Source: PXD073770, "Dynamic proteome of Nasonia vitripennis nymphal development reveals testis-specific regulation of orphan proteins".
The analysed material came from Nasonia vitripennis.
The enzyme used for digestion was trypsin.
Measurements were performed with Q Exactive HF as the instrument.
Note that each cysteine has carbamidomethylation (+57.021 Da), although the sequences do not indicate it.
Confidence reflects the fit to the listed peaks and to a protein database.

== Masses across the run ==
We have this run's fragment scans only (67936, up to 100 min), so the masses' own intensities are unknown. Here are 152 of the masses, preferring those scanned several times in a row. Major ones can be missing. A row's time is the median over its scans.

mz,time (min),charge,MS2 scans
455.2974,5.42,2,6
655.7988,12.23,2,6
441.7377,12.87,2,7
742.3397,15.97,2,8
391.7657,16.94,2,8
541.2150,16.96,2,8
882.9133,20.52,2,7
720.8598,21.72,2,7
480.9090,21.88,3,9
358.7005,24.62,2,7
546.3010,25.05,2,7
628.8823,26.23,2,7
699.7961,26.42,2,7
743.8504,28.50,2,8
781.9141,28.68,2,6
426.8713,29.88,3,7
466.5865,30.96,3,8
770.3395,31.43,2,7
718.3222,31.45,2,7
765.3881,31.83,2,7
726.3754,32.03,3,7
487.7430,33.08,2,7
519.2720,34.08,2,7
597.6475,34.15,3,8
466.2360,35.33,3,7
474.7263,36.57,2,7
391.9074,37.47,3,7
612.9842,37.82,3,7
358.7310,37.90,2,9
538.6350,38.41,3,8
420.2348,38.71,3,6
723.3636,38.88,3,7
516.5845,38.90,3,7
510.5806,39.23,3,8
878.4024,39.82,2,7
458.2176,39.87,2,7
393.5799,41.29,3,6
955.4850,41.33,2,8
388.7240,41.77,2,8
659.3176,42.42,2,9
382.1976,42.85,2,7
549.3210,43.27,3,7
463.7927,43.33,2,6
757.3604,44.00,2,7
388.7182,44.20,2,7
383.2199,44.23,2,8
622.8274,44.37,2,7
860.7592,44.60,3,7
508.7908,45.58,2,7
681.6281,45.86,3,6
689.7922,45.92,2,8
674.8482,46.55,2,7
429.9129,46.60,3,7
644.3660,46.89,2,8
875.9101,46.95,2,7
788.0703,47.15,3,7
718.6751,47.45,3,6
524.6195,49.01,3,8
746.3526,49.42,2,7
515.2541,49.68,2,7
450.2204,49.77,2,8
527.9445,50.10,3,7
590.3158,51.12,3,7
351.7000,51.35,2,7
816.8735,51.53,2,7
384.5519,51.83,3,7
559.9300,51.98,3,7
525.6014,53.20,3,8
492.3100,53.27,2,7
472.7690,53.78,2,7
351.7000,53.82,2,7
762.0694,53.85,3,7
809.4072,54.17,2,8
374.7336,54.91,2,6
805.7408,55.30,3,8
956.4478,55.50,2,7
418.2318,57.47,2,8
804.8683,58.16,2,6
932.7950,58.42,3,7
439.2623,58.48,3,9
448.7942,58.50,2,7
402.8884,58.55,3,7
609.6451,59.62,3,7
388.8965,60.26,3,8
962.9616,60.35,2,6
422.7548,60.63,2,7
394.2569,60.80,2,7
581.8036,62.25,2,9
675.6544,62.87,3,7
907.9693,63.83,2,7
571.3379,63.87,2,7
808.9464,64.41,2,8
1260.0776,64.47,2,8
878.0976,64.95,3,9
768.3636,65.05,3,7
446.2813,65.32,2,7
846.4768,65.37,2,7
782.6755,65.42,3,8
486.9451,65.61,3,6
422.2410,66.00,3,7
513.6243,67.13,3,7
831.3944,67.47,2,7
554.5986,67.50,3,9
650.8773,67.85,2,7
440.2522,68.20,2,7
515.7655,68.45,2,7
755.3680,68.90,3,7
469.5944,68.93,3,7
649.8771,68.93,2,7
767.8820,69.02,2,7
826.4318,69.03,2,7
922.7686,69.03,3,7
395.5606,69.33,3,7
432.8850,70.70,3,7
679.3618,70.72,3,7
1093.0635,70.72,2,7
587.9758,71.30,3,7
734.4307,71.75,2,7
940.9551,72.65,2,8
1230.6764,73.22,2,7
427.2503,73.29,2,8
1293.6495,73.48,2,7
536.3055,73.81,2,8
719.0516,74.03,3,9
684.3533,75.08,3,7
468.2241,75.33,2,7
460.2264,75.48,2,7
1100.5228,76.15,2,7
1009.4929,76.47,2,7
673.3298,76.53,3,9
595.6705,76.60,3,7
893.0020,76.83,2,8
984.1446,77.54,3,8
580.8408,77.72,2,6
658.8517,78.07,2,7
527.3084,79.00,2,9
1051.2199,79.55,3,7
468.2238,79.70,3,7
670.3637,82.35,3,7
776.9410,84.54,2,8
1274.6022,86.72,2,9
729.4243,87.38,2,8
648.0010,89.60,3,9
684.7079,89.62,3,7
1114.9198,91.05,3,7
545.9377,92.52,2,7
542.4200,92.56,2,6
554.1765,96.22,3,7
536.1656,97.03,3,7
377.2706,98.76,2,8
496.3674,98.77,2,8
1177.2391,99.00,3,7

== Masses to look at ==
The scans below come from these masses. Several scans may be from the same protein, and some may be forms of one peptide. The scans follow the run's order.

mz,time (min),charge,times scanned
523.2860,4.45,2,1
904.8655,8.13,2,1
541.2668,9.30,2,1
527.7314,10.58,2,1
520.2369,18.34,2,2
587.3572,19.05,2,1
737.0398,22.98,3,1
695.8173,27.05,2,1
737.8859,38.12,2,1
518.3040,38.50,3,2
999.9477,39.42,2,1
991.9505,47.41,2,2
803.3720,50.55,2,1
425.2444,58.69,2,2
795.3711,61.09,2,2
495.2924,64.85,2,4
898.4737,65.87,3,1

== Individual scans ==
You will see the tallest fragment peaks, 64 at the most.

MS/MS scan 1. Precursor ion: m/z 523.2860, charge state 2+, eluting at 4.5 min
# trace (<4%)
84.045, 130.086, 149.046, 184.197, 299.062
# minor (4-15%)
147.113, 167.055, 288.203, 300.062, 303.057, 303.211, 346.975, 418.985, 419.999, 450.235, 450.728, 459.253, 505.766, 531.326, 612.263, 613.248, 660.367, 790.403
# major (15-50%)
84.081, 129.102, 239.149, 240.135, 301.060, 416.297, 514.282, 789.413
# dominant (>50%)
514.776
Matches:
* QKEEDLRK (0.99)
Source protein: K Homology domain-containing protein (A0A7M7GHG5)
Matched peaks:
84.045: imm. E-H2O
84.081: imm. K-NH3
129.102: y1-H2O
130.086: y1-NH3
147.113: y1
239.149: b2-H2O
240.135: b2-NH3
303.211: y2
416.297: y3
450.235: b7 2+
459.253: y7 2+
514.282: precursor-H2O 2+
514.776: precursor-NH3 2+
531.326: y4
612.263: b5-H2O
613.248: b5-NH3
660.367: y5
789.413: y6

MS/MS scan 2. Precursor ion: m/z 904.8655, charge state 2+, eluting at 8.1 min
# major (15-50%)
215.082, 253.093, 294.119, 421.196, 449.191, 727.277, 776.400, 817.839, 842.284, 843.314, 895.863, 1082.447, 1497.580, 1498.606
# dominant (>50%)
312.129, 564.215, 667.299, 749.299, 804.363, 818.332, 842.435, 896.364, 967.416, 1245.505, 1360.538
Matches:
* SSHHDYDYHGSSSSSR (0.99)
Source protein: K Homology domain-containing protein (A0A7M7GHG5)
Matched peaks:
253.093: int(HD)
294.119: b3-H2O
312.129: b3
421.196: a4
449.191: b4
564.215: b5
667.299: y7
727.277: b6
749.299: y13 2+
804.363: y8
817.839: y14 2+
895.863: precursor-H2O 2+
896.364: precursor-NH3 2+
967.416: y9
1082.447: y10
1245.505: y11
1360.538: y12
1497.580: y13

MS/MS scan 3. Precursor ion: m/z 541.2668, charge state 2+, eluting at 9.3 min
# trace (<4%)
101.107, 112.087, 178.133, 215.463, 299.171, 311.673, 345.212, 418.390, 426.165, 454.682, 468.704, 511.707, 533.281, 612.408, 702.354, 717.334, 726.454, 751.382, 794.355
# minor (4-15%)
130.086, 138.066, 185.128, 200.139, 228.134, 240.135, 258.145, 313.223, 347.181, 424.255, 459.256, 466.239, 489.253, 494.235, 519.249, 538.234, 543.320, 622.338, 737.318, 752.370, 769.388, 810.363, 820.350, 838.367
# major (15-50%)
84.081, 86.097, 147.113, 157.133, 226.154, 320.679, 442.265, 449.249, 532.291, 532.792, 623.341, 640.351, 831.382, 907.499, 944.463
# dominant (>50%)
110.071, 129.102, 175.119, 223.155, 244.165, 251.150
Matches:
* HLNEENTPK (0.99)
Source protein: CYRIA/CYRIB Rac1 binding domain-containing protein (A0A7M7IQ51)
Matched peaks:
84.081: imm. K-NH3
86.097: imm. L/I
101.107: imm. K
110.071: imm. H
129.102: y1-H2O
130.086: y1-NH3
147.113: y1
200.139: int(LN-CO)
223.155: a2
226.154: y2-H2O
228.134: int(LN)
244.165: y2
251.150: b2
345.212: y3
347.181: b3-H2O
459.256: y4
466.239: a4
494.235: b4
717.334: y6
737.318: b6
820.350: b7-H2O
831.382: y7
838.367: b7
944.463: y8

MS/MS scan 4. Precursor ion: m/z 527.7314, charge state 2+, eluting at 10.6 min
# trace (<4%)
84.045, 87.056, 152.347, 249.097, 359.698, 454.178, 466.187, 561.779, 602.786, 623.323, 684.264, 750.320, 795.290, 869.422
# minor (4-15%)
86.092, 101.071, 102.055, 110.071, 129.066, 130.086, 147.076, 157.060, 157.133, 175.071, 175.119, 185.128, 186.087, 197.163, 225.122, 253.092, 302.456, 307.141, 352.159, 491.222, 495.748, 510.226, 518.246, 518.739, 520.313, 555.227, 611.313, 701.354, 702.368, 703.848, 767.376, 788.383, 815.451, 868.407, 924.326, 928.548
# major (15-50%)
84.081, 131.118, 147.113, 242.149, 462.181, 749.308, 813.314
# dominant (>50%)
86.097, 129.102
Matches:
* LQEETM(ox)CK (0.99)
Source protein: K Homology domain-containing protein (A0A7M7GHG5)
Matched peaks:
84.045: imm. E-H2O
84.081: imm. K-NH3
86.097: imm. L/I
101.071: imm. Q
102.055: imm. E
129.102: y1-H2O
130.086: y1-NH3
147.113: y1
225.122: b2-NH3
242.149: b2
307.141: y2
454.178: y3
462.181: y7-H2O 2+
555.227: y4
684.264: y5
749.308: y6-CH4SO
795.290: y6-H2O
813.314: y6

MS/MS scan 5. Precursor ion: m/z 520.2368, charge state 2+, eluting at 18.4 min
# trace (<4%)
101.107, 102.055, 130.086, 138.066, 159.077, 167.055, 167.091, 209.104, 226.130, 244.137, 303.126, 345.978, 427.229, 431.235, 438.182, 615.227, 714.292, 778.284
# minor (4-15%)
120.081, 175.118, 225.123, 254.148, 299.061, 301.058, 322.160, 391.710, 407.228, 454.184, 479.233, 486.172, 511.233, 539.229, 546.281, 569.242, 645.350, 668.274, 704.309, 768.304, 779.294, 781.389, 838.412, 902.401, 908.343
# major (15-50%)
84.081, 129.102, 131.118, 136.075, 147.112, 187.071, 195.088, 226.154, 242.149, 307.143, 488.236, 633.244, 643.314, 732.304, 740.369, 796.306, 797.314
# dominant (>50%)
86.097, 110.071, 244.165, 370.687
Matches:
* LQEETMCK with an M+1 precursor (0.99)
Source protein: K Homology domain-containing protein (A0A7M7GHG5)
Matched peaks:
84.081: imm. K-NH3
86.097: imm. L/I
101.107: imm. K
102.055: imm. E
129.102: y1-H2O
130.086: y1-NH3
147.112: y1
225.123: b2-NH3
242.149: b2
307.143: y2
438.182: y3
454.184: y7-H2O 2+
539.229: y4
668.274: y5
779.294: y6-H2O
797.314: y6
908.343: y7-NH3

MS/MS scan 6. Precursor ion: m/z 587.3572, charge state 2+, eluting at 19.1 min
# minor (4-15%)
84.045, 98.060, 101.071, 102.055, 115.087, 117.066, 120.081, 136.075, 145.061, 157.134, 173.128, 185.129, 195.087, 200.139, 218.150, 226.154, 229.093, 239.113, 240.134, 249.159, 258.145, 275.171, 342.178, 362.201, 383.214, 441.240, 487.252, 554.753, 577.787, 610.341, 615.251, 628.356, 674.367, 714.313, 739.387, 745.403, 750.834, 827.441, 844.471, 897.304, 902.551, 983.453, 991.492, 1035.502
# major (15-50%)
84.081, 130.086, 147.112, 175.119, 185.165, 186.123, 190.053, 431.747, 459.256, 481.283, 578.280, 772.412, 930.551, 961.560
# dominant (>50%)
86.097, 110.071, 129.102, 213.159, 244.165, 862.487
Matches:
* VLVPVREHPK (0.90)
Source protein: K Homology domain-containing protein (A0A7M7GHG5)
Matched peaks:
84.045: imm. E-H2O
84.081: imm. K-NH3
86.097: imm. L/I
102.055: imm. E
110.071: imm. H
129.102: y1-H2O
130.086: y1-NH3
147.112: y1
185.165: a2
213.159: b2
226.154: y2-H2O
244.165: y2
431.747: y7 2+
481.283: y8 2+
844.471: y7-H2O
862.487: y7
902.551: a8
930.551: b8
961.560: y8

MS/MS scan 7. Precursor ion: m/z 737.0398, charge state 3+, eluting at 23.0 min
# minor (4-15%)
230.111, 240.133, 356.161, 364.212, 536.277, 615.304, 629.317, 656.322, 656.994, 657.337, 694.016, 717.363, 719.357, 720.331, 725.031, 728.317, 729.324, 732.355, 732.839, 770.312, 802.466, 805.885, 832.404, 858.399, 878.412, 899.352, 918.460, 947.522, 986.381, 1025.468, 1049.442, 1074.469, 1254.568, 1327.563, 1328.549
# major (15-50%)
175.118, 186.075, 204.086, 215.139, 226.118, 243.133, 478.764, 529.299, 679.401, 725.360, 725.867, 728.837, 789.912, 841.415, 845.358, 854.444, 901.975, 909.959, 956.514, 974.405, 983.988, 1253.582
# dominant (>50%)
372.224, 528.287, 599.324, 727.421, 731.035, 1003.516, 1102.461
Matches:
* ELMQEKHELDTQKAPNAAR (0.99)
Source protein: K Homology domain-containing protein (A0A7M7GHG5)
Matched peaks:
175.118: y1
215.139: a2
230.111: int(TQ)
243.133: b2
356.161: b3-H2O
364.212: y7 2+
478.764: y9 2+
528.287: y5
536.277: y10 2+
599.324: y6
657.337: y12 2+
717.363: y13-NH3 2+
725.867: y13 2+
727.421: y7
731.035: precursor-H2O 3+
732.839: b12-H2O 2+
789.912: y14 2+
805.885: b13 2+
832.404: b14-H2O 2+
841.415: b14 2+
854.444: y15 2+
878.412: b7-H2O
909.959: y16-NH3 2+
918.460: y16 2+
956.514: y9
983.988: y17 2+
1025.468: b8
1253.582: b10

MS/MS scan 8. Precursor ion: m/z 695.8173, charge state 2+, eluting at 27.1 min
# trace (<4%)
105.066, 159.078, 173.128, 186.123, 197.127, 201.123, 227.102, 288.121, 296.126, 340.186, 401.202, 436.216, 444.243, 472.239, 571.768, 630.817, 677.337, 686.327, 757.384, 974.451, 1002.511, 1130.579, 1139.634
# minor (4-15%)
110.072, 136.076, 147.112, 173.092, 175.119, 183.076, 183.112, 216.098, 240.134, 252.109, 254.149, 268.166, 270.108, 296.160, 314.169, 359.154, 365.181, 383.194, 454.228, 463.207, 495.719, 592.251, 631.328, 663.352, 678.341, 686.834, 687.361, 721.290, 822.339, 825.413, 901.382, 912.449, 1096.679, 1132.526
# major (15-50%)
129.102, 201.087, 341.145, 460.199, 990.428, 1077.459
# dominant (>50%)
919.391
Matches:
* EAISAPTEECQR (0.99)
Source protein: CYRIA/CYRIB Rac1 binding domain-containing protein (A0A7M7IQ51)
Matched peaks:
159.078: int(SA)
173.092: a2
173.128: int(IS-CO)
175.119: y1
183.076: b2-H2O
183.112: int(IS-H2O)
201.087: b2
201.123: int(IS)
296.160: b3-H2O
314.169: b3
383.194: b4-H2O
401.202: b4
444.243: a5
454.228: b5-H2O
460.199: y7 2+
463.207: y3
472.239: b5
495.719: y8 2+
592.251: y4
721.290: y5
822.339: y6
901.382: y7-H2O
919.391: y7
990.428: y8
1077.459: y9

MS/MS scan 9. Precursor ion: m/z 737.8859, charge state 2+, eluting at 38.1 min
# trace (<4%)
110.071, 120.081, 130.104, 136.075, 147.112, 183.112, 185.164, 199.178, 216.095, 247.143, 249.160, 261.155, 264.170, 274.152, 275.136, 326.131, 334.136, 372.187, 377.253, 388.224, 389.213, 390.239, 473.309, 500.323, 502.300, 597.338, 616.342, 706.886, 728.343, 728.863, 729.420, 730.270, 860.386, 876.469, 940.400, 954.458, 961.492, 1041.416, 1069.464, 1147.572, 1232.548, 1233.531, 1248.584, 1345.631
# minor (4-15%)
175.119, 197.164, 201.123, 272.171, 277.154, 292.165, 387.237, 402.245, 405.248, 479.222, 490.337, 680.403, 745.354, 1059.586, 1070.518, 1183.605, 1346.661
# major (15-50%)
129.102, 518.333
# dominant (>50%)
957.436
Matches:
* KYLIPDNNDNIR (0.99)
Source protein: K Homology domain-containing protein (A0A7M7GHG5)
Matched peaks:
136.075: imm. Y
175.119: y1
249.160: int(YL-CO)
264.170: a2
274.152: b2-H2O
275.136: b2-NH3
277.154: int(YL)
292.165: b2
377.253: a3
387.237: b3-H2O
388.224: b3-NH3
390.239: int(YLI)
402.245: y3
405.248: b3
479.222: y8 2+
490.337: a4
500.323: b4-H2O
518.333: b4
745.354: y6
860.386: y7
957.436: y8
1070.518: y9
1183.605: y10
1346.661: y11

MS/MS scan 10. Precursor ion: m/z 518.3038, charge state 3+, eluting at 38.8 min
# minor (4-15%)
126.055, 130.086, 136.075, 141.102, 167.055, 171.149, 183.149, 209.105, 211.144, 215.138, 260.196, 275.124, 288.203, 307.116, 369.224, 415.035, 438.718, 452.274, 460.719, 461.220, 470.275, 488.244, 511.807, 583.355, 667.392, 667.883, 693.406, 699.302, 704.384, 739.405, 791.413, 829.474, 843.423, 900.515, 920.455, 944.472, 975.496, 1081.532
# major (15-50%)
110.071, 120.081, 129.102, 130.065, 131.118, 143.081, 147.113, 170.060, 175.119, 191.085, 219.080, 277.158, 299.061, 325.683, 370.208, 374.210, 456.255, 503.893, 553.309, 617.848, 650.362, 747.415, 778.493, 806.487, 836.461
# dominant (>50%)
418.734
Matches:
* GPTARPILPPPPPSR (0.90)
Source protein: K Homology domain-containing protein (A0A7M7GHG5)
Matched peaks:
175.119: y1
277.158: y5 2+
325.683: y6 2+
374.210: y7 2+
452.274: b9 2+
456.255: y4
553.309: y5
650.362: y6
693.406: b7
747.415: y7
778.493: a8
806.487: b8

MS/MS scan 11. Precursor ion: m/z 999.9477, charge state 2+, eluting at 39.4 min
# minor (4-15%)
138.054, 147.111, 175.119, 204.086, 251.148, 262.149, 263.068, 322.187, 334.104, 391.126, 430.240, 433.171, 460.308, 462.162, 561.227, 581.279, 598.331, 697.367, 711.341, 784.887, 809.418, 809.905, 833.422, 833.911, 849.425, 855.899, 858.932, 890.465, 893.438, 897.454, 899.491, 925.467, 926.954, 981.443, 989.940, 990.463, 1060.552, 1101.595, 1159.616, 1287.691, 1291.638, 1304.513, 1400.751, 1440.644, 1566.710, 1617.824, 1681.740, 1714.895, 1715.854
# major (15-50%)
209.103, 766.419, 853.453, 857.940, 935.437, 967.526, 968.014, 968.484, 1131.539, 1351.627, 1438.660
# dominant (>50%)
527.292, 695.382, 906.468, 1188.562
Matches:
* VAM(ox)DQSYGYDSAPAPPASR (0.99)
Source protein: K Homology domain-containing protein (A0A7M7GHG5)
Matched peaks:
175.119: y1
262.149: y2
263.068: int(M(ox)D)
334.104: int(AM(ox)D)
391.126: int(M(ox)DQ)
430.240: y4
433.171: b4
462.162: int(AM(ox)DQ)
527.292: y5
561.227: b5
598.331: y6
695.382: y7
766.419: y8
853.453: y9
968.484: y10
1131.539: y11
1188.562: y12
1304.513: b12
1351.627: y13
1438.660: y14
1566.710: y15
1681.740: y16

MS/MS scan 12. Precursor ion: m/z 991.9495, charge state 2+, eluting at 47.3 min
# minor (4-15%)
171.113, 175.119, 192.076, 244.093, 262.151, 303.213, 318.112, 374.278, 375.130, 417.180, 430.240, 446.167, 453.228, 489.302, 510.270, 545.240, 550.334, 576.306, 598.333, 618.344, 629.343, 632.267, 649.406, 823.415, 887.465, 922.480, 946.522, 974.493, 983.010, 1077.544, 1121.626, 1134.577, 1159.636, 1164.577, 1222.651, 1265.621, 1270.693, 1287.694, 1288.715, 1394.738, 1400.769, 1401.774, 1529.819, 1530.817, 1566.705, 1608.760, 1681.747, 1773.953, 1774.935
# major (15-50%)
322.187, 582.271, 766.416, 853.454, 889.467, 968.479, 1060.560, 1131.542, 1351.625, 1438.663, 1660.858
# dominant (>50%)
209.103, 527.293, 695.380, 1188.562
Compared with scan 11, the neutral mass is about 16.00 Da lighter. Shared peaks include that scan's y9, y10, y11, y12, y13, y14, y15 and y16. Shifted by that mass: that scan's b4 to 417.180, b5 to 545.240.
Matches:
* VAMDQSYGYDSAPAPPASR (0.99)
Source protein: K Homology domain-containing protein (A0A7M7GHG5)
Matched peaks:
171.113: b2
175.119: y1
244.093: int(DQ)
262.151: y2
318.112: int(AMD)
417.180: b4
430.240: y4
446.167: int(AMDQ)
510.270: y5-NH3
527.293: y5
545.240: b5
598.333: y6
632.267: b6
695.380: y7
766.416: y8
853.454: y9
968.479: y10
1131.542: y11
1188.562: y12
1351.625: y13
1438.663: y14
1566.705: y15
1681.747: y16
Likely also present: AHIMEIQVNGGTIEDKVK, 2+, precursor 991.52. Ions: b2 209.103, b3 322.187, y3 374.278, b4 453.228, y4 489.302, b5 582.271, y5 618.344, b7 823.415, b8 922.480, y9 946.522, y10 1060.560, y11 1159.636, y12 1287.694, y13 1400.769, y14 1529.819, b15 1608.760, y15 1660.858

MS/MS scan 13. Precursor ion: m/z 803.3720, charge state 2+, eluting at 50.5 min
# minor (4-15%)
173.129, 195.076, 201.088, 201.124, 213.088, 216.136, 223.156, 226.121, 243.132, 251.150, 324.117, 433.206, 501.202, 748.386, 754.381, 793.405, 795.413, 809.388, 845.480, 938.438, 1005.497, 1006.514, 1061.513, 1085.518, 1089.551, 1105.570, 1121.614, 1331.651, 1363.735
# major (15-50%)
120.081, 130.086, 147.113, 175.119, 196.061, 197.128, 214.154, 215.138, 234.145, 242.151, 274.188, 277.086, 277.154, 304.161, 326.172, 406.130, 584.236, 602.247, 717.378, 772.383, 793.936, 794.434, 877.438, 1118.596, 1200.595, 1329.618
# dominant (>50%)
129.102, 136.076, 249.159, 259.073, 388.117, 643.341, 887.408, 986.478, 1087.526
Matches:
* EM(ox)ELTVDEPIEER (0.99)
Source protein: K Homology domain-containing protein (A0A7M7GHG5)
Matched peaks:
173.129: int(TV-CO)
175.119: y1
197.128: int(LT-H2O)
201.124: int(TV)
213.088: b2-CH4SO
215.138: int(LT)
243.132: int(EL)
259.073: b2-H2O
277.086: b2
304.161: y2
388.117: b3-H2O
406.130: b3
433.206: y3
501.202: b4-H2O
602.247: b5-H2O
643.341: y5
772.383: y6
887.408: y7
986.478: y8
1087.526: y9

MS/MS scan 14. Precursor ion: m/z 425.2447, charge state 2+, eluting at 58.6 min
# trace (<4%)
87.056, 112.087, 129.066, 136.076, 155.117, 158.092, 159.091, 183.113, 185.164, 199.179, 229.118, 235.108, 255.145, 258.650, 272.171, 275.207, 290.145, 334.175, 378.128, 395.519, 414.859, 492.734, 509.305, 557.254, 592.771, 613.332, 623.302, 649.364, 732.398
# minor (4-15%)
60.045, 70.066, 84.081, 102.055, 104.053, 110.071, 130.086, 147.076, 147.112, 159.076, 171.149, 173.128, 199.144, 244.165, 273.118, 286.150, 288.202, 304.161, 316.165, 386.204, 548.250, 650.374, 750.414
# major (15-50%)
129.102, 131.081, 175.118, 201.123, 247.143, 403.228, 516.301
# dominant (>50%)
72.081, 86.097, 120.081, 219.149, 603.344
Matches:
* VFSILDR (0.99)
Source protein: K Homology domain-containing protein (A0A7M7GHG5)
Matched peaks:
60.045: imm. S
72.081: imm. V
86.097: imm. L/I
112.087: imm. R-NH3
120.081: imm. F
158.092: y1-NH3
173.128: int(SI-CO)
175.118: y1
183.113: int(SI-H2O)
201.123: int(SI)
219.149: a2
229.118: int(LD)
235.108: int(FS)
247.143: b2
273.118: y2-NH3
290.145: y2
316.165: b3-H2O
334.175: b3
386.204: y3-NH3
403.228: y3
603.344: y5
732.398: y6-H2O
750.414: y6

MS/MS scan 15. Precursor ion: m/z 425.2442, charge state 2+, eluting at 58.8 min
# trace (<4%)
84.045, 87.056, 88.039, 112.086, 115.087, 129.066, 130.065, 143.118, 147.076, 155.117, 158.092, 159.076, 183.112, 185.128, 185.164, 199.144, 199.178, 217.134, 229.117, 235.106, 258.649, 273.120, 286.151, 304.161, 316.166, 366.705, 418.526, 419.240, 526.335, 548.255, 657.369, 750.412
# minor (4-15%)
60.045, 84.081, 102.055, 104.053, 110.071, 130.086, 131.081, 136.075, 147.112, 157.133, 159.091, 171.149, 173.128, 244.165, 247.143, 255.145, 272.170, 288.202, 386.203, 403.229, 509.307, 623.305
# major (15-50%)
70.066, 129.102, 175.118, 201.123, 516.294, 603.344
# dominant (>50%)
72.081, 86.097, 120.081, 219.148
Same precursor as scan 14 and at about the same time. The peaks in common include scan 14's b2, y1, y3, y5 and y6.
Matches:
* VFSILDR (0.95)
Source protein: K Homology domain-containing protein (A0A7M7GHG5)
Matched peaks:
60.045: imm. S
72.081: imm. V
86.097: imm. L/I
88.039: imm. D
112.086: imm. R-NH3
120.081: imm. F
158.092: y1-NH3
173.128: int(SI-CO)
175.118: y1
183.112: int(SI-H2O)
201.123: int(SI)
219.148: a2
229.117: int(LD)
235.106: int(FS)
247.143: b2
273.120: y2-NH3
316.166: b3-H2O
366.705: y6-H2O 2+
386.203: y3-NH3
403.229: y3
603.344: y5
750.412: y6

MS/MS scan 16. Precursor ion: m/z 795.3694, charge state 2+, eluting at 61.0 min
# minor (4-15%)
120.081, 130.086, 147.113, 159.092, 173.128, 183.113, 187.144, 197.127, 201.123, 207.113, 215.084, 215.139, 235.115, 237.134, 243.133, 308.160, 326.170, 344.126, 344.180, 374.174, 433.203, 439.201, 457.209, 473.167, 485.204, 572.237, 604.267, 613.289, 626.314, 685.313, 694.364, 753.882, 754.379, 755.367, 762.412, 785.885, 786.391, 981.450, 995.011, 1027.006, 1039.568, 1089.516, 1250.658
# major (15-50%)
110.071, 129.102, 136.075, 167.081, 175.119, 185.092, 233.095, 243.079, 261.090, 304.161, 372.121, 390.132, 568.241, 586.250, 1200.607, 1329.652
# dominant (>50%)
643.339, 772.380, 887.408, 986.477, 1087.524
Relative to scan 13, this peptide measures about 16.01 Da lighter. Recurring here: scan 13's y1, y2, y3, y5, y6, y7, y8 and y9. Moved by the same mass: scan 13's b3 to 390.132.
Matches:
* EMELTVDEPIEER (0.99)
Source protein: K Homology domain-containing protein (A0A7M7GHG5)
Matched peaks:
173.128: int(TV-CO)
175.119: y1
183.113: int(TV-H2O)
187.144: int(LT-CO)
197.127: int(LT-H2O)
201.123: int(TV)
215.139: int(LT)
233.095: a2
243.079: b2-H2O
243.133: int(EL)
261.090: b2
304.161: y2
326.170: int(ELT-H2O)
344.180: int(ELT)
372.121: b3-H2O
374.174: int(MEL)
390.132: b3
433.203: y3
485.204: b4-H2O
586.250: b5-H2O
604.267: b5
626.314: y5-NH3
643.339: y5
772.380: y6
887.408: y7
986.477: y8
1087.524: y9
1200.607: y10
1329.652: y11

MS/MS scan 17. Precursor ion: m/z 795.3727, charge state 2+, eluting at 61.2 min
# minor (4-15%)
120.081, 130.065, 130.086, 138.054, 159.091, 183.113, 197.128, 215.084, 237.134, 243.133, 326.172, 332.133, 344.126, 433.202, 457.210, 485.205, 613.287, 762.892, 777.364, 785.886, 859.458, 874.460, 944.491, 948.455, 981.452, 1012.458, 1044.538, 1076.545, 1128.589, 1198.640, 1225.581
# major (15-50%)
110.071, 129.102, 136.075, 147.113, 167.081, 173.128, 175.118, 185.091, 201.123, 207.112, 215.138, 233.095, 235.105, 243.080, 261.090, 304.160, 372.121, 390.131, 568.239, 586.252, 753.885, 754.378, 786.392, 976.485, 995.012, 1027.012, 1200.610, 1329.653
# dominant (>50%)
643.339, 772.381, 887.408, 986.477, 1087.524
Same precursor as scan 16 and at about the same time. The peaks in common include that scan's y3, y5, y6, y7, y8, y9, y10 and y11.
Matches:
* EMELTVDEPIEER (0.99)
Source protein: K Homology domain-containing protein (A0A7M7GHG5)
Matched peaks:
173.128: int(TV-CO)
175.118: y1
183.113: int(TV-H2O)
197.128: int(LT-H2O)
201.123: int(TV)
215.138: int(LT)
233.095: a2
243.080: b2-H2O
243.133: int(EL)
261.090: b2
304.160: y2
372.121: b3-H2O
390.131: b3
433.202: y3
485.205: b4-H2O
586.252: b5-H2O
643.339: y5
754.378: y6-H2O
772.381: y6
887.408: y7
986.477: y8
1087.524: y9
1200.610: y10
1329.653: y11

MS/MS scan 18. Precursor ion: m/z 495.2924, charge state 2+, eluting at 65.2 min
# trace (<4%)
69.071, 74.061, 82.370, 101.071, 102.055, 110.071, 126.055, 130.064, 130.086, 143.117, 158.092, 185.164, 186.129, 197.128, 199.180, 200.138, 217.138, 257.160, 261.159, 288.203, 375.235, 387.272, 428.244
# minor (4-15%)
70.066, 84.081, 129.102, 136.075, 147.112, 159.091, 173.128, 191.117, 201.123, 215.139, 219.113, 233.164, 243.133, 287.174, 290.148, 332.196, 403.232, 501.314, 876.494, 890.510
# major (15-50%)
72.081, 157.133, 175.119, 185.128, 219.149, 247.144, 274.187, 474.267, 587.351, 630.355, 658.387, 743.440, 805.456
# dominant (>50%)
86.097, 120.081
Matches:
* IAFALAEVR (0.99)
Source protein: K Homology domain-containing protein (A0A7M7GHG5)
Matched peaks:
72.081: imm. V
86.097: imm. L/I
102.055: imm. E
120.081: imm. F
157.133: a2
158.092: y1-NH3
175.119: y1
185.128: b2
186.129: b2 13C
191.117: int(AF-CO)
219.113: int(AF)
257.160: y2-NH3
274.187: y2
290.148: int(AFA)
332.196: b3
403.232: b4
474.267: y4
587.351: b6
658.387: y6
805.456: y7
876.494: y8
Likely also present: VFLENVIR, 2+, precursor 495.29. Ions: b2 247.144, y2 288.203, y3 387.272, y4 501.314, y5 630.355, y6 743.440, y7 890.510

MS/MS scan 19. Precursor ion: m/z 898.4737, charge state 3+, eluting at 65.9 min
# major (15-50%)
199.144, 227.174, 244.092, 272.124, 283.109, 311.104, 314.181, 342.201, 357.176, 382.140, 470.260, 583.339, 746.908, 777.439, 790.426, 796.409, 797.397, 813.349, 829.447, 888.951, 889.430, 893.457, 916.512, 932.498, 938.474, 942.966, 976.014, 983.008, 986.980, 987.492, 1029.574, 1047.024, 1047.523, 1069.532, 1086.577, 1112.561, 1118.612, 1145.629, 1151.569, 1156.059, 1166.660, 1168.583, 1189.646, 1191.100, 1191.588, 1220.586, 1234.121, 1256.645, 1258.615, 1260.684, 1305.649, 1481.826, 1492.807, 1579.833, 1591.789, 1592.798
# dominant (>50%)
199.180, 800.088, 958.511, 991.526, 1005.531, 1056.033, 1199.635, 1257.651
Matches:
* ILDQLCSGNLSPTQHLETQQALVK (0.90)
Source protein: CYRIA/CYRIB Rac1 binding domain-containing protein (A0A7M7IQ51)
Matched peaks:
199.180: a2
227.174: b2
342.201: b3
357.176: int(LDQ)
470.260: b4
583.339: b5
746.908: y13 2+
790.426: y14 2+
916.512: y8
932.498: y17 2+
976.014: y18 2+
1029.574: y9
1047.024: y19-H2O 2+
1047.523: y19-NH3 2+
1056.033: y19 2+
1112.561: y20 2+
1166.660: y10
1234.121: y22 2+
1492.807: y13
1579.833: y14

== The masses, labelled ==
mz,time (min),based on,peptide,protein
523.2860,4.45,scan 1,QKEEDLRK,K Homology domain-containing protein (A0A7M7GHG5)
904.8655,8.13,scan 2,SSHHDYDYHGSSSSSR,K Homology domain-containing protein (A0A7M7GHG5)
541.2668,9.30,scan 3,HLNEENTPK,CYRIA/CYRIB Rac1 binding domain-containing protein (A0A7M7IQ51)
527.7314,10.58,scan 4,LQEETM(ox)CK,K Homology domain-containing protein (A0A7M7GHG5)
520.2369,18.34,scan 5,LQEETMCK with an M+1 precursor,K Homology domain-containing protein (A0A7M7GHG5)
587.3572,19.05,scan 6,VLVPVREHPK,K Homology domain-containing protein (A0A7M7GHG5)
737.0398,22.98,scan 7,ELMQEKHELDTQKAPNAAR,K Homology domain-containing protein (A0A7M7GHG5)
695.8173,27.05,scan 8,EAISAPTEECQR,CYRIA/CYRIB Rac1 binding domain-containing protein (A0A7M7IQ51)
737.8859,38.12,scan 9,KYLIPDNNDNIR,K Homology domain-containing protein (A0A7M7GHG5)
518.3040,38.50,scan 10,GPTARPILPPPPPSR,K Homology domain-containing protein (A0A7M7GHG5)
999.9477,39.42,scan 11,VAM(ox)DQSYGYDSAPAPPASR,K Homology domain-containing protein (A0A7M7GHG5)
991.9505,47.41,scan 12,VAMDQSYGYDSAPAPPASR,K Homology domain-containing protein (A0A7M7GHG5)
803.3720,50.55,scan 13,EM(ox)ELTVDEPIEER,K Homology domain-containing protein (A0A7M7GHG5)
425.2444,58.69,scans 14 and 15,VFSILDR,K Homology domain-containing protein (A0A7M7GHG5)
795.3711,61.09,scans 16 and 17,EMELTVDEPIEER,K Homology domain-containing protein (A0A7M7GHG5)
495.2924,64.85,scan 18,IAFALAEVR,K Homology domain-containing protein (A0A7M7GHG5)
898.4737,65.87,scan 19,ILDQLCSGNLSPTQHLETQQALVK,CYRIA/CYRIB Rac1 binding domain-containing protein (A0A7M7IQ51)

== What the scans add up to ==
- Scans 1, 2, 4, 5, 6, 7, 9, 10, 11, 12, 13, 14, 15, 16, 17 and 18: 11 peptides of K Homology domain-containing protein (A0A7M7GHG5). These scans cover residues 37-55, 91-100, 118-125, 138-145, 175-195, 201-213, 237-251, 264-270 and 273-307 of its 432 residues.
- Scans 3, 8 and 19: 3 peptides of CYRIA/CYRIB Rac1 binding domain-containing protein (A0A7M7IQ51). These scans cover residues 69-80, 110-133 and 314-322 of its 330 residues.